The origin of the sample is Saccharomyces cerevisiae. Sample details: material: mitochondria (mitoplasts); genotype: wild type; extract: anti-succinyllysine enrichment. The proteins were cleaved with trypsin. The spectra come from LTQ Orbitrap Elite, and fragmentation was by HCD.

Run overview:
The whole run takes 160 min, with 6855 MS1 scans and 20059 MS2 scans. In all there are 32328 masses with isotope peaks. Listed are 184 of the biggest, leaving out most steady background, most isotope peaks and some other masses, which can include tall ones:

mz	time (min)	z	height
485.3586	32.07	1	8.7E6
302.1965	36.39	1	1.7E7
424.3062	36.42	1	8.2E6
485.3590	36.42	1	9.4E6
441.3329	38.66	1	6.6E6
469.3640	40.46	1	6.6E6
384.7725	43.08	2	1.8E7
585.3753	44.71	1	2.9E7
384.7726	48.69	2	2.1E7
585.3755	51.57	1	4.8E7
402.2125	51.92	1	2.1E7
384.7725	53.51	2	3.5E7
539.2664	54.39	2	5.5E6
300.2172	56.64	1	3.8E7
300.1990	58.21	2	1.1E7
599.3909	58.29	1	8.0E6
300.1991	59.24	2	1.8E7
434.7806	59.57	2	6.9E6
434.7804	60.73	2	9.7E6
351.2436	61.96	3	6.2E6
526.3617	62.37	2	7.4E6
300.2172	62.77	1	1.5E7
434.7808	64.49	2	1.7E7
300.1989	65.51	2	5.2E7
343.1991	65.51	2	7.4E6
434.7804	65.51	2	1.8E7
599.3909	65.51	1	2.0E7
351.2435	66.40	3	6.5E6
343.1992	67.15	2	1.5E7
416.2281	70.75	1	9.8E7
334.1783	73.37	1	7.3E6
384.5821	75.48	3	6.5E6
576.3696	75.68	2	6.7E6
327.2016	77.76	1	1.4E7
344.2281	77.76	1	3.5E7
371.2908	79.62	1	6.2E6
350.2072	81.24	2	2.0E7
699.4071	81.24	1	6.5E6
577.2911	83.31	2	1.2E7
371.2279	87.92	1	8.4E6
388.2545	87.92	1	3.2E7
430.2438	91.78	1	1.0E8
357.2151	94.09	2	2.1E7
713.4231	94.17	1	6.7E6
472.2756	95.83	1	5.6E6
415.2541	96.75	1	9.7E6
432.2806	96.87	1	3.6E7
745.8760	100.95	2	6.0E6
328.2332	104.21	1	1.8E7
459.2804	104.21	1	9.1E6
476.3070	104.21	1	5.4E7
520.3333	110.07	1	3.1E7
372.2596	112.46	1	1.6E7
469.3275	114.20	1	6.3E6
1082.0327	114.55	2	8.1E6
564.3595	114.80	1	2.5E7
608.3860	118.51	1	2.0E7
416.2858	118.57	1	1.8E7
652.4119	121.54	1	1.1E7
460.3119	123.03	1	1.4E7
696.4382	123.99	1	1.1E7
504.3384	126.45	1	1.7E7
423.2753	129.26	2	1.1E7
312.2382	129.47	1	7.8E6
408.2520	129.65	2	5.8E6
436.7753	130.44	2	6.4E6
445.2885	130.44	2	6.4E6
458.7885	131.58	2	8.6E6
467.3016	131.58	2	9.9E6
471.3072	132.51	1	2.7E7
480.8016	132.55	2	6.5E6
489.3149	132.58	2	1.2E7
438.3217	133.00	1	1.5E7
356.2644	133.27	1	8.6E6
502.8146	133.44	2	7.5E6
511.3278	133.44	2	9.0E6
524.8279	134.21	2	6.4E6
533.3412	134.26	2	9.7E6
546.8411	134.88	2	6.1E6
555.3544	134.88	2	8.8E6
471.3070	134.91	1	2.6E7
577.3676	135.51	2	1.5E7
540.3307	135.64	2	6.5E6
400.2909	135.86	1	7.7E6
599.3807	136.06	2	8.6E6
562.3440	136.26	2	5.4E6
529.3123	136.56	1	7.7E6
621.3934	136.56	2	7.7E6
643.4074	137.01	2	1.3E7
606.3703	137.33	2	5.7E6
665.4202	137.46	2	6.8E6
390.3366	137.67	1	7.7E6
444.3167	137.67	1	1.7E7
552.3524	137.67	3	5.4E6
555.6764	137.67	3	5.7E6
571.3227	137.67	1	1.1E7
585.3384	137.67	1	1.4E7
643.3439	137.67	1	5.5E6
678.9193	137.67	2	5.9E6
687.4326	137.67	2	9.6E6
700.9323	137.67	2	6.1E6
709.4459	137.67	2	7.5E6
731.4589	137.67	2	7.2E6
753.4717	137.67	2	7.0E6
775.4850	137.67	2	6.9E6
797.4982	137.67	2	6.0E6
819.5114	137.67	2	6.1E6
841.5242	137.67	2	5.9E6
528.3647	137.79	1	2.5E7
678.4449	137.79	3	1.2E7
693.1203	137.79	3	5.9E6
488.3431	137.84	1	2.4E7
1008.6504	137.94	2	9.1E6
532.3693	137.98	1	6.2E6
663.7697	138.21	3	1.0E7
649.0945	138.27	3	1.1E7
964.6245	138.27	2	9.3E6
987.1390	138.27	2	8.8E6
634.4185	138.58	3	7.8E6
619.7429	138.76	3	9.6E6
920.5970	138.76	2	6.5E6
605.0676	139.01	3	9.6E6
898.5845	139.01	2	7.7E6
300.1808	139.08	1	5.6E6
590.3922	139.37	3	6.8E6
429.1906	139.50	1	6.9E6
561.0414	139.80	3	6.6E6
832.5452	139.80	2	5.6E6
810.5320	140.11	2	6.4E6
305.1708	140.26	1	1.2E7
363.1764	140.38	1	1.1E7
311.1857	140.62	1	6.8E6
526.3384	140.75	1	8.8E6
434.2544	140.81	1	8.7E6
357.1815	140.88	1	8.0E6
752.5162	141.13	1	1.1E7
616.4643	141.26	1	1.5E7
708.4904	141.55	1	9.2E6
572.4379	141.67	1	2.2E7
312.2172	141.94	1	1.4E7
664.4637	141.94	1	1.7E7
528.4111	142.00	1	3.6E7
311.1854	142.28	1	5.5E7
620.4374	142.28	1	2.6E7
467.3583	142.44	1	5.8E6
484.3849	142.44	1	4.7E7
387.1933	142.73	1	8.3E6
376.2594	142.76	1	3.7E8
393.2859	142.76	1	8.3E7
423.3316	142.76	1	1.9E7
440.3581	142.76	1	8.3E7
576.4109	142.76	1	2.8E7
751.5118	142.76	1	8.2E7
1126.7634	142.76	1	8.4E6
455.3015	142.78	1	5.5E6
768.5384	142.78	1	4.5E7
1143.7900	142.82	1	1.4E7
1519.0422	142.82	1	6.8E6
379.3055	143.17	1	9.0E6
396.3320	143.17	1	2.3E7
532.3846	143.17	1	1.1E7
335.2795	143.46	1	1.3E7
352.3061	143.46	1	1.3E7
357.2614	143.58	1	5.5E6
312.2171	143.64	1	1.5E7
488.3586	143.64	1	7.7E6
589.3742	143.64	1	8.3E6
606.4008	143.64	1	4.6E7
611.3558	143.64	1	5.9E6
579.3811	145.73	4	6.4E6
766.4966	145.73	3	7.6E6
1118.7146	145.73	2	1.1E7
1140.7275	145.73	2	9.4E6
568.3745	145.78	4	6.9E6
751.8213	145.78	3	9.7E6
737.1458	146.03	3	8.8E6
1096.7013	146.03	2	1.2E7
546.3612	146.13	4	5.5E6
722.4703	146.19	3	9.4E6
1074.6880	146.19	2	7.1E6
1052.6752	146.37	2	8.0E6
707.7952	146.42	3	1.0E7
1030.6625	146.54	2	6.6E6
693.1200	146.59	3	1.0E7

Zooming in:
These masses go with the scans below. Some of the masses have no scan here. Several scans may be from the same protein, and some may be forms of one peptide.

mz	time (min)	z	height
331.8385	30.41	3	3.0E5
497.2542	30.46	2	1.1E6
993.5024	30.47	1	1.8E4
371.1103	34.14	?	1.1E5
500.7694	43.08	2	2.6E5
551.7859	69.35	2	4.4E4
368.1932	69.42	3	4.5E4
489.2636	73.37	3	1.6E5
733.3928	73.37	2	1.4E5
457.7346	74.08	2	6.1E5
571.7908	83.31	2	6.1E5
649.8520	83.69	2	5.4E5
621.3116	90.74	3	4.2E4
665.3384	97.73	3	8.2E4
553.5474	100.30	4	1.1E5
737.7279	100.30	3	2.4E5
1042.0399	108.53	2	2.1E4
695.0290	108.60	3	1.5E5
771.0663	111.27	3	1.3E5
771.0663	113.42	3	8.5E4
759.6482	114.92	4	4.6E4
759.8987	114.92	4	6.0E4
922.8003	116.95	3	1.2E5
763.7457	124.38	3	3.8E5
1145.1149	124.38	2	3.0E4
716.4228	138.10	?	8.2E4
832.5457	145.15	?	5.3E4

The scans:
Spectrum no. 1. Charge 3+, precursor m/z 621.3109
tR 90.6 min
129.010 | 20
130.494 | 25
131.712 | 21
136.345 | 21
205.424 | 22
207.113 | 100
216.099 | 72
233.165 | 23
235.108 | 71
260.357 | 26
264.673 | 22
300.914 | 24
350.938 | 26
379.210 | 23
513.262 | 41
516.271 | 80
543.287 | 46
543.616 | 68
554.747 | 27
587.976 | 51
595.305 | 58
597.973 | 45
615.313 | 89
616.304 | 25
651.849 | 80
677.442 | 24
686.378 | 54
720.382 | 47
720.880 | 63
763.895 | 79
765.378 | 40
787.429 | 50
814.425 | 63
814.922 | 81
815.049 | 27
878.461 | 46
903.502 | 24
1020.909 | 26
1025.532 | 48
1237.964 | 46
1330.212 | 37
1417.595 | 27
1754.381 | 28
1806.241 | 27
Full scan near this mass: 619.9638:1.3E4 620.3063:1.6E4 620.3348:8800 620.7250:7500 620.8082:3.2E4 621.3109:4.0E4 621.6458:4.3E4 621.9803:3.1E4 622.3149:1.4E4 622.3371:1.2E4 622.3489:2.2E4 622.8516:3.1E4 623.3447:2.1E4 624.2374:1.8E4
What it could be:
1) AYTSHLSSK(+100.02)TGLHFGR | very high, 99%
From: Cytochrome b-c1 complex subunit 10, mitochondrial (QCR10, P37299)
Fragment ions: 207.113 a2; 235.108 b2; 379.210 y3; 516.271 y4; 595.305 y10 2+; 615.313 precursor-H2O 3+; 651.849 y11 2+; 686.378 y6; 720.382 y12 2+; 720.880 y12 2+ 13C; 763.895 y13 2+; 787.429 y7; 814.425 y14 2+; 814.922 y14 2+ 13C

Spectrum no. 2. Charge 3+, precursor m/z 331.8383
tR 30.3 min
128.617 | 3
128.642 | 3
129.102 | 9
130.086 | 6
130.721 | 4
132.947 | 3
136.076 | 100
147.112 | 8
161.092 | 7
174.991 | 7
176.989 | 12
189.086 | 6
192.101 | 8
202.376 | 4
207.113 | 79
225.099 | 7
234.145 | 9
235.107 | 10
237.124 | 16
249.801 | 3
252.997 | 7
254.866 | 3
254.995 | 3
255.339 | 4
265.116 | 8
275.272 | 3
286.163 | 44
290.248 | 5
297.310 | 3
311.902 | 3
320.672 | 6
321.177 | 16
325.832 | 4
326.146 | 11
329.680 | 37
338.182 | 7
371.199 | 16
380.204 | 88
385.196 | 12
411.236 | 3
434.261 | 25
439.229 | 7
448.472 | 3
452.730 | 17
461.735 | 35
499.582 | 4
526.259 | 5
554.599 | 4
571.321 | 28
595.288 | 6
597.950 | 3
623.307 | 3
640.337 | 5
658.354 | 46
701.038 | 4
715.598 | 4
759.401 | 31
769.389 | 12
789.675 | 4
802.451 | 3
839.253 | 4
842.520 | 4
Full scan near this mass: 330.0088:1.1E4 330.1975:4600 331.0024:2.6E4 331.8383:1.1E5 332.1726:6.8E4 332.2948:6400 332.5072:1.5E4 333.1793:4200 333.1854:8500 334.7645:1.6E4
Against scan 1, this peptide measures about 868.42 Da lighter. Shared peaks include scan 1's b2. Moved by the same mass, divided by the ion's charge: that scan's y10 2+ to 161.092 (y3 2+ here), y13 2+ to 329.680 (y6 2+ here).
What it could be:
1) AYTSHLSSK | very high, 99%
From: Cytochrome b-c1 complex subunit 10, mitochondrial (QCR10, P37299)
Fragment ions: 129.102 y1-H2O; 130.086 y1-NH3; 136.076 imm(Y); 147.112 y1; 161.092 y3 2+; 189.086 internal-TS; 207.113 a2; 225.099 internal-SH; 234.145 y2; 235.107 b2; 237.124 internal-YT-CO; 265.116 internal-YT; 286.163 y5 2+; 320.672 y6-H2O 2+; 321.177 y3; 325.832 precursor-H2O 3+; 326.146 internal-TSH; 329.680 y6 2+; 338.182 internal-SHL; 371.199 y7-H2O 2+; 380.204 y7 2+; 434.261 y4; 439.229 internal-TSHL; 452.730 y8-H2O 2+; 461.735 y8 2+; 571.321 y5; 640.337 y6-H2O; 658.354 y6; 759.401 y7

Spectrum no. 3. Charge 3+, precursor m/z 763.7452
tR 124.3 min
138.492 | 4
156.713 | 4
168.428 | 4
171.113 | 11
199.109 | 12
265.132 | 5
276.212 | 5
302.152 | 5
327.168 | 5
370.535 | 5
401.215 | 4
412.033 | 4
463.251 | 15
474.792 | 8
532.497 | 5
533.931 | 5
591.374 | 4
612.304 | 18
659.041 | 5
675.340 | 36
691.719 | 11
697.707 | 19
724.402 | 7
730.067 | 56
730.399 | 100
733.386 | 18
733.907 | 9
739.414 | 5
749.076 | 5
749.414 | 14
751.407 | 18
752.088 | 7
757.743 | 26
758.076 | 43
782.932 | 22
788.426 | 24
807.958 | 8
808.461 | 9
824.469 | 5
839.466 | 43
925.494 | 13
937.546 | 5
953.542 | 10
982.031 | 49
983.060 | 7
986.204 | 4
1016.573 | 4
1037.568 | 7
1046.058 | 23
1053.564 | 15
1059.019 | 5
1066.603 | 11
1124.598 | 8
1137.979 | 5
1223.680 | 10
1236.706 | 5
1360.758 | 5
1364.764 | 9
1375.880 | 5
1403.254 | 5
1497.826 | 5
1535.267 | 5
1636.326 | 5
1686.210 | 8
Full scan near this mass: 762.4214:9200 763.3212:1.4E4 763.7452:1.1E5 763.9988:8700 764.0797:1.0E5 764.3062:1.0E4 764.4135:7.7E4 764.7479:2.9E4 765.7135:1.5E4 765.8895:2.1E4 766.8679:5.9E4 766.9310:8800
What it could be:
1) TPQGK(+100.02)LVLEVAQHLGENTVR | very high, 99%
From: ATP synthase subunit beta, mitochondrial (ATP2, P00830)
Fragment ions: 171.113 a2; 199.109 b2; 327.168 b3; 463.251 y8 2+; 612.304 b5; 675.340 y6; 724.402 y13-H2O 2+; 730.067 y19 3+; 730.399 y19 3+ 13C; 733.386 y13 2+; 751.407 b13 2+; 757.743 precursor-H2O 3+; 758.076 precursor-NH3 3+; 782.932 y14 2+; 788.426 y7; 807.958 b14 2+; 808.461 b14 2+ 13C; 824.469 b7; 839.466 y15 2+; 925.494 y8; 937.546 b8; 953.542 y16 2+; 982.031 y17 2+; 1037.568 y18-NH3 2+; 1046.058 y18 2+; 1053.564 y9; 1066.603 b9; 1124.598 y10; 1223.680 y11; 1236.706 b11; 1364.764 b12

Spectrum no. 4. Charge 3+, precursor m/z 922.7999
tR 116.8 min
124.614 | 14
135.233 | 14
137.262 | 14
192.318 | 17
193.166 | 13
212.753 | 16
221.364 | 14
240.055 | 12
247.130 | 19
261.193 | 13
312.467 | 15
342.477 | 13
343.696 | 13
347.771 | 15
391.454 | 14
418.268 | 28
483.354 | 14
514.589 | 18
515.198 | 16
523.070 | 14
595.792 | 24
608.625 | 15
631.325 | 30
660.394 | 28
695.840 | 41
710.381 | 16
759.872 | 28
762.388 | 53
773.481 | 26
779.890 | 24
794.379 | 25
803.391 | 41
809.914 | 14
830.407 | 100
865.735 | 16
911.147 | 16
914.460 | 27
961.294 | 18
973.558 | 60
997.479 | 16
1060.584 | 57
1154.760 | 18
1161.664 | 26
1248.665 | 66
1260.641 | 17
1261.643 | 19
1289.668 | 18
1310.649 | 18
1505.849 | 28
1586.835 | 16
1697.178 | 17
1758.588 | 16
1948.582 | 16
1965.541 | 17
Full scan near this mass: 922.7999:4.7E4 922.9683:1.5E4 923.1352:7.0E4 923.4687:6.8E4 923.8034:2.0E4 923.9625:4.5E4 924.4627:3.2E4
What it could be:
1) K(+100.02)PIHADPPSFAEQSTSAEILETGIK | very high, 99%
From: ATP synthase subunit beta, mitochondrial (ATP2, P00830)
Fragment ions: 418.268 y4; 595.792 b10 2+; 631.325 b11 2+; 660.394 y6; 695.840 b12 2+; 759.872 b13 2+; 762.388 b6; 773.481 y7; 779.890 y15-H2O 2+; 794.379 b14-H2O 2+; 803.391 b14 2+; 973.558 y9; 997.479 b18 2+; 1060.584 y10; 1161.664 y11; 1248.665 y12; 1260.641 y24-H2O 2+; 1261.643 b11; 1310.649 b24 2+

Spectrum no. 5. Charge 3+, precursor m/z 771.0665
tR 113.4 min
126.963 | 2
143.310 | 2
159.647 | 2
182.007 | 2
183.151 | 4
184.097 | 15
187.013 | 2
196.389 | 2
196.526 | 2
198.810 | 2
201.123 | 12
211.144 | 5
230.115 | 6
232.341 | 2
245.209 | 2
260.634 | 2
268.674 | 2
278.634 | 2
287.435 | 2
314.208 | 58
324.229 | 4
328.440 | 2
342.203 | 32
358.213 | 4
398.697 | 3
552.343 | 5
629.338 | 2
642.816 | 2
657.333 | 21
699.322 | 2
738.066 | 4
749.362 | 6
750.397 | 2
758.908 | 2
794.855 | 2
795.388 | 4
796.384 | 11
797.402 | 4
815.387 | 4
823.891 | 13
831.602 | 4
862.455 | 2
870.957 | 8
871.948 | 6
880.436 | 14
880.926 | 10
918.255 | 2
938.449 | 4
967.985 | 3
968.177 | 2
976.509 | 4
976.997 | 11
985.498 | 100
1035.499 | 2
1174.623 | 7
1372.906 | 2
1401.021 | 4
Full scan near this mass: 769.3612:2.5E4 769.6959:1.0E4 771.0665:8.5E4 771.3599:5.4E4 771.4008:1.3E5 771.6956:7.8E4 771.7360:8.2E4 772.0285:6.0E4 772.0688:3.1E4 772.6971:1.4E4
What it could be:
1) K(+100.02)IPLLGPTLEDHTPPEDKPN | high, 90%
From: Cytochrome b-c1 complex subunit 10, mitochondrial (QCR10, P37299)
Fragment ions: 183.151 internal-IP-CO; 201.123 a1; 211.144 internal-IP; 230.115 y2; 314.208 a2; 324.229 internal-IPL; 342.203 b2; 358.213 y3; 398.697 y7 2+; 552.343 b4; 657.333 y18 3+; 699.322 y6; 795.388 y14 2+; 796.384 y7; 815.387 y15-NH3 2+; 823.891 y15 2+; 880.436 y16 2+; 976.509 y18-H2O 2+; 976.997 y18-NH3 2+; 985.498 y18 2+

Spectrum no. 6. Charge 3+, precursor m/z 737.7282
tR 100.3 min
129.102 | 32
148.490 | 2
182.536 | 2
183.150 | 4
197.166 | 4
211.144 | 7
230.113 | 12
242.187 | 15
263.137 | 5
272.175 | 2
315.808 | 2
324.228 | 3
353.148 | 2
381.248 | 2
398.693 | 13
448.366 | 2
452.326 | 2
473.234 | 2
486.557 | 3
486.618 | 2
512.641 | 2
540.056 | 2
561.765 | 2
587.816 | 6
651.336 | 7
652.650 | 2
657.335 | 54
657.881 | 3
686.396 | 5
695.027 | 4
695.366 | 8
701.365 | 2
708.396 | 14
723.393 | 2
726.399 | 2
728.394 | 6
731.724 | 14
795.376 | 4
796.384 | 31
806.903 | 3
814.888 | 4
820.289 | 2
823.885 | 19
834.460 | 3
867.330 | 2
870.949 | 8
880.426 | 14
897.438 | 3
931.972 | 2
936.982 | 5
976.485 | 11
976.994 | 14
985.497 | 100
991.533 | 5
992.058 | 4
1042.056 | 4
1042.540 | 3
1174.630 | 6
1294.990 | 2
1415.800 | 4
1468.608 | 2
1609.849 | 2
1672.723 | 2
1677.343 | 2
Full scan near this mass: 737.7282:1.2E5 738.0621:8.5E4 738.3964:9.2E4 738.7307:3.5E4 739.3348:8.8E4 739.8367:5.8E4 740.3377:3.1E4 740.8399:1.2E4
Relative to scan 5, the neutral mass is about 100.01 Da lighter. Shared peaks include scan 5's y2, y7, y7 2+, y14 2+, y15 2+, y16 2+, y18 2+ and y18 3+. Moved by the same mass: that scan's b2 to 242.187, b4 to 452.326.
What it could be:
1) KIPLLGPTLEDHTPPEDKPN | very high, 99%
From: Cytochrome b-c1 complex subunit 10, mitochondrial (QCR10, P37299)
Fragment ions: 183.150 internal-IP-CO; 211.144 internal-IP; 230.113 y2; 242.187 b2; 324.228 internal-IPL; 381.248 internal-PLLG; 398.693 y7 2+; 452.326 b4; 473.234 y4; 657.335 y18 3+; 657.881 b12 2+; 695.027 y19 3+; 695.366 y19 3+ 13C; 708.396 b13 2+; 731.724 precursor-H2O 3+; 795.376 y14 2+; 796.384 y7; 814.888 y15-H2O 2+; 823.885 y15 2+; 880.426 y16 2+; 897.438 y8; 936.982 y17 2+; 976.485 y18-H2O 2+; 976.994 y18-NH3 2+; 985.497 y18 2+; 991.533 b18 2+; 1042.056 y19 2+; 1415.800 b13

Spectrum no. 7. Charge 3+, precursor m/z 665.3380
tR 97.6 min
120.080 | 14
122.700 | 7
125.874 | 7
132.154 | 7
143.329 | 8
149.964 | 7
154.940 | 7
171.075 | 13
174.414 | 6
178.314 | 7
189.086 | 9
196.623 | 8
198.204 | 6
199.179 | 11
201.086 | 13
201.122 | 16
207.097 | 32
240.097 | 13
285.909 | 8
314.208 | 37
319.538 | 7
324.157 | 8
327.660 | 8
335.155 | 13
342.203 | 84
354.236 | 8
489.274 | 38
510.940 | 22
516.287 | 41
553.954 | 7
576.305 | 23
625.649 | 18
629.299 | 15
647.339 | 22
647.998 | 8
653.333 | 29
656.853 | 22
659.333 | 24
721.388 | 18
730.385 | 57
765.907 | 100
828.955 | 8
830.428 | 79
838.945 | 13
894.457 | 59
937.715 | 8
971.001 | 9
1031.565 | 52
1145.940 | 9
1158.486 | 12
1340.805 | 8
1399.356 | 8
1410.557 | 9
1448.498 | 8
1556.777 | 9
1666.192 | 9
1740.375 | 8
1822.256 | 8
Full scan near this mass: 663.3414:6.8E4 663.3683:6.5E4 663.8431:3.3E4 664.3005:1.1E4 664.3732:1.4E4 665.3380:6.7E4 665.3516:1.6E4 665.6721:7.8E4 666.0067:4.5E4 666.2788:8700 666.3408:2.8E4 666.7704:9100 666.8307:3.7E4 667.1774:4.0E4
What it could be:
1) LRK(+100.02)PIHADPPSFAEQST | low, 40%
From: ATP synthase subunit beta, mitochondrial (ATP2, P00830), if the peptide is right
Fragment ions: 120.080 imm(F); 189.086 y2-H2O; 201.086 internal-AE; 207.097 y2; 335.155 y3; 516.287 b8 2+; 656.853 b11 2+; 659.333 precursor-H2O 3+; 721.388 b12-H2O 2+; 730.385 b12 2+; 765.907 b13 2+; 830.428 b14 2+; 894.457 b15 2+; 1031.565 b8

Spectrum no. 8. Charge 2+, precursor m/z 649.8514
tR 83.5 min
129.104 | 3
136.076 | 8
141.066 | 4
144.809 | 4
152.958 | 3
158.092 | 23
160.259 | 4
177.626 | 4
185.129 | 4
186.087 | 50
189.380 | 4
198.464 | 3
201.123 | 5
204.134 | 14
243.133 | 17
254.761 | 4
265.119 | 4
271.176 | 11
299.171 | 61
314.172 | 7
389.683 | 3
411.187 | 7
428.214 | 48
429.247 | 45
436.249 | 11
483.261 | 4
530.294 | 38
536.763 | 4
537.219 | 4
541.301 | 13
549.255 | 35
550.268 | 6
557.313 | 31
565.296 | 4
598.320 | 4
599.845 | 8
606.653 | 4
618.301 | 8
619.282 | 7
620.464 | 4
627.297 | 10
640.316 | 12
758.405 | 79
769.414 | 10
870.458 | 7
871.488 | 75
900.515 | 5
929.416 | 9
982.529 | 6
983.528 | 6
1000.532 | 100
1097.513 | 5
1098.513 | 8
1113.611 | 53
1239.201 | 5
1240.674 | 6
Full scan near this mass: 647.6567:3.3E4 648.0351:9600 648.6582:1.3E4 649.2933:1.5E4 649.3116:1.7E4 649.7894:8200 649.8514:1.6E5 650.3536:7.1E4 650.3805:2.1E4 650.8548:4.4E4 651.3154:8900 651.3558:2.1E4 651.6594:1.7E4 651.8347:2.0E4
What it could be:
1) NALEIK(+100.02)TPQGK | high, 90%
From: ATP synthase subunit beta, mitochondrial (ATP2, P00830)
Fragment ions: 129.104 y1-H2O; 158.092 a2; 185.129 internal-AL; 186.087 b2; 204.134 y2; 243.133 internal-LE; 271.176 a3; 299.171 b3; 314.172 internal-ALE; 411.187 b4-NH3; 428.214 b4; 429.247 y4; 436.249 y7 2+; 530.294 y5; 541.301 b5; 557.313 y9 2+; 758.405 y6; 769.414 b6; 870.458 b7; 871.488 y7; 982.529 y8-H2O; 983.528 y8-H2O 13C; 1000.532 y8; 1113.611 y9

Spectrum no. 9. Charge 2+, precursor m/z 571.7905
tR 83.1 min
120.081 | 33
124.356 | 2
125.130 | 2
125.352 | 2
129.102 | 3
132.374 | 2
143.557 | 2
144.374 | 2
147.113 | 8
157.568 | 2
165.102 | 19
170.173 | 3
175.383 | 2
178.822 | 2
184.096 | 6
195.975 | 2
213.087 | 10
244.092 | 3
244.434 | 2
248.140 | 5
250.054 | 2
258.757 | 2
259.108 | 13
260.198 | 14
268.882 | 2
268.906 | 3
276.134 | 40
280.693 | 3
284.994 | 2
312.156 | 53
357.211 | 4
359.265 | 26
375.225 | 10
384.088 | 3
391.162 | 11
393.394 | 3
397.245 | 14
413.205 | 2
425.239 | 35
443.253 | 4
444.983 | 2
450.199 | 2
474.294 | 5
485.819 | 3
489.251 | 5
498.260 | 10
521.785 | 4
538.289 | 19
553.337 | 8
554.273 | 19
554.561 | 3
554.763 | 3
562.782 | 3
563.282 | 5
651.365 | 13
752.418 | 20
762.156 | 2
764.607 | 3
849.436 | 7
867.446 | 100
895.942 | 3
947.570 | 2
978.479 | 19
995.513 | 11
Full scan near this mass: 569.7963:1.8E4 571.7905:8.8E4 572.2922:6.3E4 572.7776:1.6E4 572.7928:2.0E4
What it could be:
1) FQDTLYK(+100.02)K | very high, 99%
From: Cytochrome b-c1 complex subunit 10, mitochondrial (QCR10, P37299)
Fragment ions: 120.081 imm(F); 129.102 y1-H2O; 147.113 y1; 244.092 internal-QD; 248.140 a2; 259.108 b2-NH3; 276.134 b2; 357.211 y2-H2O; 375.225 y2; 391.162 b3; 489.251 y7-H2O 2+; 498.260 y7 2+; 538.289 y3; 562.782 precursor-H2O 2+; 563.282 precursor-NH3 2+; 651.365 y4; 752.418 y5; 849.436 y6-H2O; 867.446 y6; 978.479 y7-NH3; 995.513 y7

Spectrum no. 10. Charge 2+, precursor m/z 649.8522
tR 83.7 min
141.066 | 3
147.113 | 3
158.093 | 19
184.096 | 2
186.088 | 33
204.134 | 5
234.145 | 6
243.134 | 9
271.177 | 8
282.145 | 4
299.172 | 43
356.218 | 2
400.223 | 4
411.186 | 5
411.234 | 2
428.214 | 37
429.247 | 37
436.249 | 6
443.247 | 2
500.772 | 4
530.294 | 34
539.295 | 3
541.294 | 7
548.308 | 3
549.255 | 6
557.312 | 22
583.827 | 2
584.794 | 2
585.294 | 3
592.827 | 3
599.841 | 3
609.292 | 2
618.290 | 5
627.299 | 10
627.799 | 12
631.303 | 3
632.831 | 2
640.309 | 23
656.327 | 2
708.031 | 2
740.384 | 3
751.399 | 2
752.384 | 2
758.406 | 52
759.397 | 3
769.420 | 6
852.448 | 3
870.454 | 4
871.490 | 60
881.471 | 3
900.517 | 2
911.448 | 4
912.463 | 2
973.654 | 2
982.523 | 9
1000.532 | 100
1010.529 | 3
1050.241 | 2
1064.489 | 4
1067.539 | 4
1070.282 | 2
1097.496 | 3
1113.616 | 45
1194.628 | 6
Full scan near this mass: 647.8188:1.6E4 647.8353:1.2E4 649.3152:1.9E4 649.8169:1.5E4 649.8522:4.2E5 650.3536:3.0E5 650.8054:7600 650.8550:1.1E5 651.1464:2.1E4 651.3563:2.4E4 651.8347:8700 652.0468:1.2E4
Same precursor as scan 8 and at about the same time. Recurring here: that scan's y4, y5, y6, y7, y7 2+, y8, y9 and y9 2+.
What it could be:
1) NALEIK(+100.02)TPQGK | high, 90%
From: ATP synthase subunit beta, mitochondrial (ATP2, P00830)
Fragment ions: 147.113 y1; 158.093 a2; 186.088 b2; 204.134 y2; 243.134 internal-LE; 271.177 a3; 282.145 b3-NH3; 299.172 b3; 356.218 internal-LEI; 400.223 a4; 411.186 b4-NH3; 411.234 y4-H2O; 428.214 b4; 429.247 y4; 436.249 y7 2+; 443.247 internal-IK(+100.02)T; 500.772 y8 2+; 530.294 y5; 541.294 b5; 548.308 y9-H2O 2+; 557.312 y9 2+; 583.827 y10-H2O 2+; 592.827 y10 2+; 751.399 b6-H2O; 752.384 b6-NH3; 758.406 y6; 852.448 b7-H2O; 870.454 b7; 871.490 y7; 982.523 y8-H2O; 1000.532 y8; 1113.616 y9

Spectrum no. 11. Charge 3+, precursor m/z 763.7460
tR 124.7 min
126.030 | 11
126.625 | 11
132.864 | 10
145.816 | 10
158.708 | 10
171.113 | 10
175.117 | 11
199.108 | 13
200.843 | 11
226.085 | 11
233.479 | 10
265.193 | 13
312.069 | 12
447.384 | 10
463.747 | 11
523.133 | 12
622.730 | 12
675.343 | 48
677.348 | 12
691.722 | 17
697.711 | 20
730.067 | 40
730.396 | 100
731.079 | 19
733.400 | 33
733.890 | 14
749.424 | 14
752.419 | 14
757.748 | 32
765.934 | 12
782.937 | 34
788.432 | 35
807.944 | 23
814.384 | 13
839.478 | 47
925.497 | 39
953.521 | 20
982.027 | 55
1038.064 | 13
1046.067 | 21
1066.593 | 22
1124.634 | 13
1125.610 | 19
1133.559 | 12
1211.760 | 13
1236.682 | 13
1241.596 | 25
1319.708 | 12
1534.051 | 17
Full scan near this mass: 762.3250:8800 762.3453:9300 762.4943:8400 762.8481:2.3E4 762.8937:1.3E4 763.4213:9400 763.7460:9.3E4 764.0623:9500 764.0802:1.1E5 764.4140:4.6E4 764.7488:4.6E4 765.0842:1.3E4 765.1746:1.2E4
The same precursor as scan 3 and at about the same time. Recurring here: scan 3's y8, y13 2+, y14 2+, y15 2+, y16 2+, y17 2+, y18 2+ and y19 3+.
What it could be:
1) TPQGK(+100.02)LVLEVAQHLGENTVR | very high, 99%
From: ATP synthase subunit beta, mitochondrial (ATP2, P00830)
Fragment ions: 171.113 a2; 175.117 y1; 199.108 b2; 675.343 y6; 697.711 y18 3+; 730.067 y19 3+; 730.396 y19 3+ 13C; 733.400 y13 2+; 757.748 precursor-H2O 3+; 782.937 y14 2+; 788.432 y7; 807.944 b14 2+; 839.478 y15 2+; 925.497 y8; 953.521 y16 2+; 982.027 y17 2+; 1046.067 y18 2+; 1066.593 b9; 1236.682 b11

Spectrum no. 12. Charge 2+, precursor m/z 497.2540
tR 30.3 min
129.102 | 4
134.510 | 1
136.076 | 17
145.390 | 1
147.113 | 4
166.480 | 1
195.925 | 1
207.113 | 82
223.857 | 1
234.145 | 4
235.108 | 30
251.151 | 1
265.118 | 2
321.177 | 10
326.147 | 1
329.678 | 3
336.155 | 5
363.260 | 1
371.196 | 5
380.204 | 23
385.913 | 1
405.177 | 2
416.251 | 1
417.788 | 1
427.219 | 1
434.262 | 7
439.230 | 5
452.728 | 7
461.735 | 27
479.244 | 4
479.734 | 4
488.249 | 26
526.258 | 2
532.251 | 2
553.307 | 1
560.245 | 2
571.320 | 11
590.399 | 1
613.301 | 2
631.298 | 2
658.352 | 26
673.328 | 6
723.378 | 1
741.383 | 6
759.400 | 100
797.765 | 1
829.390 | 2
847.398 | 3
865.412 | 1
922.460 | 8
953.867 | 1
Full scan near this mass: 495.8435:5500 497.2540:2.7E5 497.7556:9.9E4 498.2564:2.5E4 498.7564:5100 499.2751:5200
The same neutral mass as scan 2, in a different charge state and at about the same time. Shared peaks include that scan's y3, y4, y5, y6, y6 2+, y7, y7 2+ and y8 2+.
What it could be:
1) AYTSHLSSK | very high, 99%
From: Cytochrome b-c1 complex subunit 10, mitochondrial (QCR10, P37299)
Fragment ions: 129.102 y1-H2O; 136.076 imm(Y); 147.113 y1; 207.113 a2; 234.145 y2; 235.108 b2; 251.151 internal-HL; 265.118 internal-YT; 321.177 y3; 326.147 internal-TSH; 329.678 y6 2+; 336.155 b3; 371.196 y7-H2O 2+; 380.204 y7 2+; 405.177 b4-H2O; 416.251 y4-H2O; 434.262 y4; 439.230 internal-TSHL; 452.728 y8-H2O 2+; 461.735 y8 2+; 488.249 precursor-H2O 2+; 532.251 a5; 553.307 y5-H2O; 560.245 b5; 571.320 y5; 658.352 y6; 673.328 b6; 741.383 y7-H2O; 759.400 y7; 829.390 b8-H2O; 847.398 b8; 922.460 y8

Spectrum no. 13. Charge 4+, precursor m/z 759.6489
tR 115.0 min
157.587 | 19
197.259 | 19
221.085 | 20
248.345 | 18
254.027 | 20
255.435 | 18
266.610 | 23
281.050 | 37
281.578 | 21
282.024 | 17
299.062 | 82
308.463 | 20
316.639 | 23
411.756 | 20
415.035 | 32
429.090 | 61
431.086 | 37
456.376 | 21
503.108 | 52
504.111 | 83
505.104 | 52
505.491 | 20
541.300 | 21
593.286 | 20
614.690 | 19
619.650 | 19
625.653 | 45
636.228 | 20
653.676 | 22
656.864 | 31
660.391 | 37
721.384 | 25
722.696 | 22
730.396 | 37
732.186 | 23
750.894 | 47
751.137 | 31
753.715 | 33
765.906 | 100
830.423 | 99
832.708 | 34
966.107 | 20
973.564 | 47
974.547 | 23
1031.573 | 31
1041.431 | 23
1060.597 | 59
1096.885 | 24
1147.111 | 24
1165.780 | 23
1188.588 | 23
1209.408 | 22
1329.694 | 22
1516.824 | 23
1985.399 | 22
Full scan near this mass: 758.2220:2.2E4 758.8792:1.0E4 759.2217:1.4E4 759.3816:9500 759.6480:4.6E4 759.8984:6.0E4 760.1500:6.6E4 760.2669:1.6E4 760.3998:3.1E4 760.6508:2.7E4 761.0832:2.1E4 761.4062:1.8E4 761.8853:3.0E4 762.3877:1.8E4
Against scan 4, this peptide measures about 269.19 Da heavier. Recurring here: that scan's y6, y9 and y10. Moved by the same mass, divided by the ion's charge: scan 4's b6 to 1031.573 (b8 here), b10 2+ to 730.396 (b12 2+ here), b11 2+ to 765.906 (b13 2+ here), b12 2+ to 830.423 (b14 2+ here).
What it could be:
1) LRK(+100.02)PIHADPPSFAEQSTSAEILETGIK | high, 90%
From: ATP synthase subunit beta, mitochondrial (ATP2, P00830)
Fragment ions: 625.653 b16 3+; 656.864 b11 2+; 660.391 y6; 721.384 b12-H2O 2+; 730.396 b12 2+; 765.906 b13 2+; 830.423 b14 2+; 973.564 y9; 1031.573 b8; 1060.597 y10; 1188.588 b21 2+

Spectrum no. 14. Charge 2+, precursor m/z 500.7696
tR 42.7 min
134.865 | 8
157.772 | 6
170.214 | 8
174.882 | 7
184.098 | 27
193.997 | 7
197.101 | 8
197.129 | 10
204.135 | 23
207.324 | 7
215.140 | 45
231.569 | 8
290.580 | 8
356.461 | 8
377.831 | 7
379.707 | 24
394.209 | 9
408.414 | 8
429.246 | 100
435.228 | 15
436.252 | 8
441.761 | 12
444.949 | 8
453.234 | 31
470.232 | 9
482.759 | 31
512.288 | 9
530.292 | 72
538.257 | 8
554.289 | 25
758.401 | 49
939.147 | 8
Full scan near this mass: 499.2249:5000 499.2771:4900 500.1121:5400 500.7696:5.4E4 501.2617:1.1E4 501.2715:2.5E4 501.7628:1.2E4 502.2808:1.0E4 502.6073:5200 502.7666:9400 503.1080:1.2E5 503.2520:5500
Against scan 8, the neutral mass is about 298.16 Da lighter. The peaks in common include that scan's y2, y4, y5, y6 and y7 2+.
What it could be:
1) EIK(+100.02)TPQGK | high, 90%
From: ATP synthase subunit beta, mitochondrial (ATP2, P00830)
Fragment ions: 204.135 y2; 215.140 a2; 379.707 y6 2+; 429.246 y4; 436.252 y7 2+; 453.234 b3-H2O; 512.288 y5-H2O; 530.292 y5; 554.289 b4-H2O; 758.401 y6

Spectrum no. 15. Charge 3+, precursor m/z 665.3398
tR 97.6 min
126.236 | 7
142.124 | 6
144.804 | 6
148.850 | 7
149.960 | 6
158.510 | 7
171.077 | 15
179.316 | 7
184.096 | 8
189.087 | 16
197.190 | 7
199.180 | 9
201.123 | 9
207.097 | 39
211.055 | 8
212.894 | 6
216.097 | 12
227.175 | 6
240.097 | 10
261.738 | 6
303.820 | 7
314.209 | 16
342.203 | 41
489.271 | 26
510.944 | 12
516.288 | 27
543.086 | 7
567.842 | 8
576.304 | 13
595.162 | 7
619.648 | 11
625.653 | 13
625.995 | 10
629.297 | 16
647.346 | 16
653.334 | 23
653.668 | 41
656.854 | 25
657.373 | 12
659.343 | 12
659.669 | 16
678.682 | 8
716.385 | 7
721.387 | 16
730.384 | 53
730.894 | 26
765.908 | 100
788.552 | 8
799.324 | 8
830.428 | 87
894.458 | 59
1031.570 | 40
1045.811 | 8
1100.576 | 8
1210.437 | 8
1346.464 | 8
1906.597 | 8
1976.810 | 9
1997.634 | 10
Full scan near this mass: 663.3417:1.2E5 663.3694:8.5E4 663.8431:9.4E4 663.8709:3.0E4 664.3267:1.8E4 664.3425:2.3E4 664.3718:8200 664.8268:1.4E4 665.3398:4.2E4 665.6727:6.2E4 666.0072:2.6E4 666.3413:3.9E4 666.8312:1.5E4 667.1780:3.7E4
What it could be:
1) LRK(+100.02)PIHADPPSFAEQST | low, 40%
From: ATP synthase subunit beta, mitochondrial (ATP2, P00830), if the peptide is right
Fragment ions: 189.087 y2-H2O; 207.097 y2; 216.097 internal-QS; 516.288 b8 2+; 629.297 internal-PPSFAE; 656.854 b11 2+; 659.343 precursor-H2O 3+; 659.669 precursor-NH3 3+; 721.387 b12-H2O 2+; 730.384 b12 2+; 765.908 b13 2+; 830.428 b14 2+; 894.458 b15 2+; 1031.570 b8

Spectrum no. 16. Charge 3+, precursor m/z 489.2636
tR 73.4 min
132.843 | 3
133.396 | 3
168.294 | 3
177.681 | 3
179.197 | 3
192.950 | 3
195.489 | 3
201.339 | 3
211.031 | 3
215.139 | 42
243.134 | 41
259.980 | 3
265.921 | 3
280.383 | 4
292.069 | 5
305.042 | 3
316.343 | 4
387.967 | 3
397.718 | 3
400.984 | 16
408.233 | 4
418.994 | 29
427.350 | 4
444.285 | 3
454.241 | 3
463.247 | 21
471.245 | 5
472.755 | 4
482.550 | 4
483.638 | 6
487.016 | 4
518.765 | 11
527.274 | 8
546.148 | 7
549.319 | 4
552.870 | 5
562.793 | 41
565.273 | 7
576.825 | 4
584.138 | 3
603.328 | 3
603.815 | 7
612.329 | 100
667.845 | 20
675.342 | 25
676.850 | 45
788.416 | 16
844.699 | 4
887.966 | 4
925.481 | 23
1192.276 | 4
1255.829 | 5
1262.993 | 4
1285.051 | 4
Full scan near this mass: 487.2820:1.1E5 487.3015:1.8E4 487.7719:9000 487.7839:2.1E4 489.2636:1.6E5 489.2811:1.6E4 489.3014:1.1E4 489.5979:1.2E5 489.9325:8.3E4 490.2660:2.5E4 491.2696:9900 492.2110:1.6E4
Compared with scan 3, this peptide measures about 823.44 Da lighter. Recurring here: scan 3's y6, y8 and y8 2+.
What it could be:
1) LEVAQHLGENTVR | very high, 99%
From: ATP synthase subunit beta, mitochondrial (ATP2, P00830)
Fragment ions: 215.139 a2; 243.134 b2; 454.241 y8-H2O 2+; 463.247 y8 2+; 518.765 y9-NH3 2+; 527.274 y9 2+; 562.793 y10 2+; 603.328 y11-H2O 2+; 603.815 y11-NH3 2+; 612.329 y11 2+; 667.845 y12-H2O 2+; 675.342 y6; 676.850 y12 2+; 925.481 y8

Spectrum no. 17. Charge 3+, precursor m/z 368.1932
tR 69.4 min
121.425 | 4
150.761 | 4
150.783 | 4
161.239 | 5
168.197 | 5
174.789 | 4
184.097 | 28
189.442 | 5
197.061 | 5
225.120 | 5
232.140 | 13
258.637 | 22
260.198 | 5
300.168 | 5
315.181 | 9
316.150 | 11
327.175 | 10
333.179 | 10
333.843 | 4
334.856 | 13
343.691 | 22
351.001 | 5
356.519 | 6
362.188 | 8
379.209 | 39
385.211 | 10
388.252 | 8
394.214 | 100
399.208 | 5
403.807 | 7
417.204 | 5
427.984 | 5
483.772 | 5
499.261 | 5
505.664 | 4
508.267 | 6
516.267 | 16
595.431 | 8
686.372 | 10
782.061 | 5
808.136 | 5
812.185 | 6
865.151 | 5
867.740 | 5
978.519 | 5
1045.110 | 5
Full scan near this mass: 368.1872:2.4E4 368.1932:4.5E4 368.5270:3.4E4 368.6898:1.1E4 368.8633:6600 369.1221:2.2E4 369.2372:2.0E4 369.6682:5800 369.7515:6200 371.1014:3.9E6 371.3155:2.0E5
Against scan 1, the neutral mass is about 759.35 Da lighter. The peaks in common include scan 1's y3, y4 and y6.
What it could be:
1) SK(+100.02)TGLHFGR | high, 90%
From: Cytochrome b-c1 complex subunit 10, mitochondrial (QCR10, P37299)
Fragment ions: 232.140 y2; 258.637 y4 2+; 315.181 y5 2+; 316.150 b2; 343.691 y6 2+; 362.188 precursor-H2O 3+; 379.209 y3; 385.211 y7-H2O 2+; 394.214 y7 2+; 499.261 y8-H2O 2+; 508.267 y8 2+; 516.267 y4; 686.372 y6

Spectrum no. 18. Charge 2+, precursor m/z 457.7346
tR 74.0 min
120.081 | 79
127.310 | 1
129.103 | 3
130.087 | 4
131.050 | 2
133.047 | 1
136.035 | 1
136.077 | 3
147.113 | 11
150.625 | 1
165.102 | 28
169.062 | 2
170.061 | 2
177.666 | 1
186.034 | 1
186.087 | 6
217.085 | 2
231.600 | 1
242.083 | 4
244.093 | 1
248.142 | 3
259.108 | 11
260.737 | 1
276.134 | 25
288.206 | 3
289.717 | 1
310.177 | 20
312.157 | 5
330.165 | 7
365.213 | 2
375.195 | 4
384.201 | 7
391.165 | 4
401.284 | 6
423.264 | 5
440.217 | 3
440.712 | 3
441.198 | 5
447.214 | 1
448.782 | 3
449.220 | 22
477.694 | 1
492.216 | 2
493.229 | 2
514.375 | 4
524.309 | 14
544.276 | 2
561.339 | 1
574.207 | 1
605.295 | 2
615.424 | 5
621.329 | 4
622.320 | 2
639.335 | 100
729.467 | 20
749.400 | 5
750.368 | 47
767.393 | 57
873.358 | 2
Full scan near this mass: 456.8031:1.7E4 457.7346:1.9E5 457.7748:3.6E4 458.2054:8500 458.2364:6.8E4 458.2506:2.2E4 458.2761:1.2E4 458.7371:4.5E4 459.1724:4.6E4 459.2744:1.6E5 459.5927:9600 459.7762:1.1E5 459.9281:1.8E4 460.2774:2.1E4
Compared with scan 9, the neutral mass is about 228.11 Da lighter. Shared peaks include scan 9's b2, b3 and y1. Shifted by that mass: scan 9's y3 to 310.177 (y2 here), y4 to 423.264 (y3 here), y5 to 524.309 (y4 here), y6 to 639.335 (y5 here), y7 to 767.393 (y6 here).
What it could be:
1) FQDTLYK | very high, 99%
From: Cytochrome b-c1 complex subunit 10, mitochondrial (QCR10, P37299)
Fragment ions: 120.081 imm(F); 129.103 y1-H2O; 130.087 y1-NH3; 136.077 imm(Y); 147.113 y1; 217.085 internal-DT; 244.093 internal-QD; 248.142 a2; 259.108 b2-NH3; 276.134 b2; 310.177 y2; 312.157 internal-DTL-H2O; 330.165 internal-DTL; 375.195 y6-H2O 2+; 384.201 y6 2+; 391.165 b3; 423.264 y3; 449.220 precursor-NH3 2+; 492.216 b4; 493.229 internal-DTLY; 524.309 y4; 605.295 b5; 621.329 y5-H2O; 639.335 y5; 750.368 y6-NH3; 767.393 y6

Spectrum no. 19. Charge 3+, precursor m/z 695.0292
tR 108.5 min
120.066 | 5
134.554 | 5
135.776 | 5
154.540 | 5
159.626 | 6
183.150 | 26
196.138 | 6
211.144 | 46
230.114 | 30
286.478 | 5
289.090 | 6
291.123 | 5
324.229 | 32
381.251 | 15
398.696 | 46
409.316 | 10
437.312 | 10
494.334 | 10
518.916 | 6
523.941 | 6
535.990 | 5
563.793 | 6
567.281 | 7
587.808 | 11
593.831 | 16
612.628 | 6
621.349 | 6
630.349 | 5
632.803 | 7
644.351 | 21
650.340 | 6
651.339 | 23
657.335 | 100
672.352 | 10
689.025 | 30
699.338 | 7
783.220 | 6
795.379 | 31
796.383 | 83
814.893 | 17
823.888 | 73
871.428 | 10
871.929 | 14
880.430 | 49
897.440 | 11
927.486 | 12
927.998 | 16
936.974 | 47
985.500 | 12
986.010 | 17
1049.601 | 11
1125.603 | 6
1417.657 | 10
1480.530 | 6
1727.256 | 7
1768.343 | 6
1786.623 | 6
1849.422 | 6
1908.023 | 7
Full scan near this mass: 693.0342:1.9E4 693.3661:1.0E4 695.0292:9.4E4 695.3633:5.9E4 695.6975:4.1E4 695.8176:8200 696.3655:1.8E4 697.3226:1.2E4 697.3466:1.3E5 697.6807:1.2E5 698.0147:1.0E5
Relative to scan 6, the neutral mass is about 128.10 Da lighter. The peaks in common include scan 6's y7 2+, y8, y14 2+, y15 2+, y16 2+, y17 2+, y18 2+ and y18 3+. Shifted by that mass, divided by the ion's charge: that scan's b4 to 324.229 (b3 here), b12 2+ to 593.831 (b11 2+ here), b13 2+ to 644.351 (b12 2+ here), b18 2+ to 927.486 (b17 2+ here).
What it could be:
1) IPLLGPTLEDHTPPEDKPN | very high, 99%
From: Cytochrome b-c1 complex subunit 10, mitochondrial (QCR10, P37299)
Fragment ions: 183.150 a2; 211.144 b2; 230.114 y2; 324.229 b3; 381.251 internal-PLLG; 398.696 y7 2+; 409.316 a4; 437.312 b4; 494.334 b5; 567.281 internal-PPEDK; 593.831 b11 2+; 644.351 b12 2+; 657.335 y18 3+; 689.025 precursor-H2O 3+; 699.338 y6; 795.379 y14 2+; 796.383 y7; 823.888 y15 2+; 871.428 y16-H2O 2+; 871.929 y16-H2O 2+ 13C; 880.430 y16 2+; 897.440 y8; 927.486 b17 2+; 936.974 y17 2+; 985.500 y18 2+; 1049.601 b10

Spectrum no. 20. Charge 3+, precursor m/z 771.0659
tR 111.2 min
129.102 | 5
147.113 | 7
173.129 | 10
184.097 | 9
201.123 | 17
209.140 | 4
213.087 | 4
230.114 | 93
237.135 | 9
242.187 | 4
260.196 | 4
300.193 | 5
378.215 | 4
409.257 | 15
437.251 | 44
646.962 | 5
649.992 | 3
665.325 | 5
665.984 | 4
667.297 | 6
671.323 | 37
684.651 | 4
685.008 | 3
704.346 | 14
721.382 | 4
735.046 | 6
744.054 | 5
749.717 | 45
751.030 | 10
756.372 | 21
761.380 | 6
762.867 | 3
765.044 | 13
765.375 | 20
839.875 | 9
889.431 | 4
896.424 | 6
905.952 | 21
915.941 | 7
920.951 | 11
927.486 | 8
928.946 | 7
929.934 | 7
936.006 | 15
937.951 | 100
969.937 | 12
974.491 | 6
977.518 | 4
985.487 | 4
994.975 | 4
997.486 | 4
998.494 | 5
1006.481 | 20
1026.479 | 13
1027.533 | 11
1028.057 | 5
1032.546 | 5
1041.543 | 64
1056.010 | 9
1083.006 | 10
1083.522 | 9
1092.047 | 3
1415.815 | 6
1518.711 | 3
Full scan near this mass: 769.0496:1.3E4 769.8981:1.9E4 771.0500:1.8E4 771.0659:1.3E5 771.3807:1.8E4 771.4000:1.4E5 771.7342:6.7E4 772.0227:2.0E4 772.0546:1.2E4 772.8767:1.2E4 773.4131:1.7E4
Against scan 6, the neutral mass is about 100.01 Da heavier. The peaks in common include scan 6's b2 and y2. Shifted by that mass, divided by the ion's charge: that scan's b18 2+ to 1041.543, y19 2+ to 1092.047.
What it could be:
1) KIPLLGPTLEDHTPPEDK(+100.02)PN | high, 90%
From: Cytochrome b-c1 complex subunit 10, mitochondrial (QCR10, P37299)
Fragment ions: 213.087 y2-NH3; 230.114 y2; 242.187 b2; 667.297 internal-PPEDK(+100.02); 927.486 b17 2+; 1032.546 b18-H2O 2+; 1041.543 b18 2+; 1092.047 y19 2+

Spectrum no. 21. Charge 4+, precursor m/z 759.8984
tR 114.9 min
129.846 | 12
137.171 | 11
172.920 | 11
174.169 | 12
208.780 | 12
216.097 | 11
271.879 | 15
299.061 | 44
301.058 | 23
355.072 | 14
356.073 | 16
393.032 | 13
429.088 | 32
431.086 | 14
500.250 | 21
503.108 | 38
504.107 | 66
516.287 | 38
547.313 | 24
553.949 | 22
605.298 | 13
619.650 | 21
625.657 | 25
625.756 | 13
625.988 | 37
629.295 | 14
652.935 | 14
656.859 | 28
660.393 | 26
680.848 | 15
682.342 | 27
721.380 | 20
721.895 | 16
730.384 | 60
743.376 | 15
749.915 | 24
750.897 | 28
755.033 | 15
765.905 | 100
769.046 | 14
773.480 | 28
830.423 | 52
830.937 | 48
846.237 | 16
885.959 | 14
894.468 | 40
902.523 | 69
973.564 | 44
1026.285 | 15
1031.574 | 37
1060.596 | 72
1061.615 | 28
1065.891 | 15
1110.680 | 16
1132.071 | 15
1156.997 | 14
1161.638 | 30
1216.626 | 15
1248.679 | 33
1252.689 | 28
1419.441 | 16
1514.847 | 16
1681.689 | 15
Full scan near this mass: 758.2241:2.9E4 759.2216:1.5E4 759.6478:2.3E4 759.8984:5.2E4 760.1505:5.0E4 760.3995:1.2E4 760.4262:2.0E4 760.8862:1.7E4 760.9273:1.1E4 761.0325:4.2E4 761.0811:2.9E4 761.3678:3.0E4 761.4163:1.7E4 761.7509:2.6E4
What it could be:
1) LRK(+100.02)PIHADPPSFAEQSTSAEILETGIK picked at isotope +1 | high, 90%
From: ATP synthase subunit beta, mitochondrial (ATP2, P00830)
Fragment ions: 216.097 internal-QS; 500.250 internal-PPSFA; 516.287 b8 2+; 547.313 y5; 553.949 b14 3+; 625.657 b16 3+; 625.988 b16 3+ 13C; 629.295 internal-PPSFAE; 656.859 b11 2+; 660.393 y6; 721.380 b12-H2O 2+; 730.384 b12 2+; 755.033 b20 3+; 765.905 b13 2+; 773.480 y7; 830.423 b14 2+; 885.959 b15-NH3 2+; 894.468 b15 2+; 902.523 y8; 973.564 y9; 1031.574 b8; 1060.596 y10; 1132.071 b20 2+; 1161.638 y11; 1248.679 y12

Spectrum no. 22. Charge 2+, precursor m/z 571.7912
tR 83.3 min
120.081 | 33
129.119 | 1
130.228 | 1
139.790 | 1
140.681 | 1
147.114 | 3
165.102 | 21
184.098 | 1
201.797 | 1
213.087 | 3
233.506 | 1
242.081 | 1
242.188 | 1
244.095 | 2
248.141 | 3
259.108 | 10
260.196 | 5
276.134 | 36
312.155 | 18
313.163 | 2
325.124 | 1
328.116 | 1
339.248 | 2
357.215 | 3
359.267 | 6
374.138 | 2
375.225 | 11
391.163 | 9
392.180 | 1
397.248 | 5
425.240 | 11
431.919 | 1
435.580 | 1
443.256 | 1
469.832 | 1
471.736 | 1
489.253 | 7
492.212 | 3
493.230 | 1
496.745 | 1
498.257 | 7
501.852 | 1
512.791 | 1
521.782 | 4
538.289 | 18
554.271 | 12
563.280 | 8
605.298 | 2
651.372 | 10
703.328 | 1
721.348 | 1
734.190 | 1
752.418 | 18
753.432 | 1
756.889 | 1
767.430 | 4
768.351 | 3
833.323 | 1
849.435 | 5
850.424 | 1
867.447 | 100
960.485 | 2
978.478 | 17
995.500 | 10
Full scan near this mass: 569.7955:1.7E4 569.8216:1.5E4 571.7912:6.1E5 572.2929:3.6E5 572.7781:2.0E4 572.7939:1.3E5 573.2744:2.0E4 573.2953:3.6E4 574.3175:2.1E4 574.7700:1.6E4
Same precursor as scan 9 and at about the same time. The peaks in common include that scan's y1, y2, y3, y4, y5, y6, y7 and y7 2+.
What it could be:
1) FQDTLYK(+100.02)K | high, 90%
2) FQDTLYKK(+100.02) | very low, 10%
Positional isomers that this scan does not fully resolve.
From: Cytochrome b-c1 complex subunit 10, mitochondrial (QCR10, P37299)
Fragment ions (top candidate): 120.081 imm(F); 147.114 y1; 244.095 internal-QD; 248.141 a2; 259.108 b2-NH3; 276.134 b2; 357.215 y2-H2O; 374.138 b3-NH3; 375.225 y2; 391.163 b3; 392.180 internal-YK(+100.02); 489.253 y7-H2O 2+; 492.212 b4; 493.230 internal-DTLY; 498.257 y7 2+; 538.289 y3; 563.280 precursor-NH3 2+; 605.298 b5; 651.372 y4; 752.418 y5; 768.351 b6; 849.435 y6-H2O; 850.424 y6-NH3; 867.447 y6; 978.478 y7-NH3; 995.500 y7

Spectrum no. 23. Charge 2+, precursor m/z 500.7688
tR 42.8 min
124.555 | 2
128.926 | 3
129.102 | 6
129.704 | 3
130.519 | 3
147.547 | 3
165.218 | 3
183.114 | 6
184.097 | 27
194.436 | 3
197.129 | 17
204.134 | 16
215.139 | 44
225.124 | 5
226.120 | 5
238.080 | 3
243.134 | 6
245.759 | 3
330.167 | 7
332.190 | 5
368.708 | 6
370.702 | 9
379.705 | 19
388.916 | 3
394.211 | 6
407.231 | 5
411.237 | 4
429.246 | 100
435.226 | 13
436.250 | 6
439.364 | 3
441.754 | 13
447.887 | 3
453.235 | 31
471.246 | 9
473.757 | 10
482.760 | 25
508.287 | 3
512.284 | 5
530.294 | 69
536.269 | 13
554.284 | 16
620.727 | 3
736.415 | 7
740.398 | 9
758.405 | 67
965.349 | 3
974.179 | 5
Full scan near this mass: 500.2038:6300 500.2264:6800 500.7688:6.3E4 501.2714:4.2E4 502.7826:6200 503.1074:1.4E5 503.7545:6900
Same precursor as scan 14 and at about the same time. The peaks in common include scan 14's y2, y4, y5, y6, y6 2+ and y7 2+.
What it could be:
1) EIK(+100.02)TPQGK | high, 90%
From: ATP synthase subunit beta, mitochondrial (ATP2, P00830)
Fragment ions: 129.102 y1-H2O; 204.134 y2; 215.139 a2; 225.124 b2-H2O; 226.120 internal-PQ; 243.134 b2; 330.167 internal-K(+100.02)T; 332.190 y3; 370.702 y6-H2O 2+; 379.705 y6 2+; 411.237 y4-H2O; 429.246 y4; 436.250 y7 2+; 453.235 b3-H2O; 471.246 b3; 512.284 y5-H2O; 530.294 y5; 554.284 b4-H2O; 740.398 y6-H2O; 758.405 y6

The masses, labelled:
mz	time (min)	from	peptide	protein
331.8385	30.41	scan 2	AYTSHLSSK	QCR10
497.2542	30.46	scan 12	AYTSHLSSK	QCR10
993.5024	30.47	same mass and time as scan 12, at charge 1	AYTSHLSSK	QCR10
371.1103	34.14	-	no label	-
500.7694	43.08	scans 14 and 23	EIK(+100.02)TPQGK	ATP2
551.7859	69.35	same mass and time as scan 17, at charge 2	SK(+100.02)TGLHFGR	QCR10
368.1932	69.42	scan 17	SK(+100.02)TGLHFGR	QCR10
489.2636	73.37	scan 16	LEVAQHLGENTVR	ATP2
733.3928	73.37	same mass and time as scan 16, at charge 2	LEVAQHLGENTVR	ATP2
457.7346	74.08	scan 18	FQDTLYK	QCR10
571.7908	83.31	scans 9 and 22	FQDTLYK(+100.02)K	QCR10
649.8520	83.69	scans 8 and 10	NALEIK(+100.02)TPQGK	ATP2
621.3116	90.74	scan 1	AYTSHLSSK(+100.02)TGLHFGR	QCR10
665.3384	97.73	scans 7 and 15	LRK(+100.02)PIHADPPSFAEQST (only a guess)	ATP2, if the peptide is right
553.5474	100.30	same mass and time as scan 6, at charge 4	KIPLLGPTLEDHTPPEDKPN	QCR10
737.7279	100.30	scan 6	KIPLLGPTLEDHTPPEDKPN	QCR10
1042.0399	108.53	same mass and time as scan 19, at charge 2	IPLLGPTLEDHTPPEDKPN	QCR10
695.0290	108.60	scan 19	IPLLGPTLEDHTPPEDKPN	QCR10
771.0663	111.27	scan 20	KIPLLGPTLEDHTPPEDK(+100.02)PN	QCR10
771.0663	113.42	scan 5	K(+100.02)IPLLGPTLEDHTPPEDKPN	QCR10
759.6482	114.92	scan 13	LRK(+100.02)PIHADPPSFAEQSTSAEILETGIK	ATP2
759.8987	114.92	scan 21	LRK(+100.02)PIHADPPSFAEQSTSAEILETGIK picked at isotope +1	ATP2
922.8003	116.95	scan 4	K(+100.02)PIHADPPSFAEQSTSAEILETGIK	ATP2
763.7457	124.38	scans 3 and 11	TPQGK(+100.02)LVLEVAQHLGENTVR	ATP2
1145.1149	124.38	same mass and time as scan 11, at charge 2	TPQGK(+100.02)LVLEVAQHLGENTVR	ATP2
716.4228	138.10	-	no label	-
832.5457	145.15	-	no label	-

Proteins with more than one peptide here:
- Scans 1, 2, 5, 6, 9, 12, 17, 18, 19, 20 and 22: 7 peptides of Cytochrome b-c1 complex subunit 10, mitochondrial (QCR10, P37299). These scans cover residues 2-17 and 51-77 of its 77 residues.
- Scans 3, 4, 8, 10, 11, 13, 14, 16, 21 and 23: 6 peptides of ATP synthase subunit beta, mitochondrial (ATP2, P00830). These scans cover residues 68-93 and 146-172 of its 511 residues. Scans 7 and 15 may belong here too.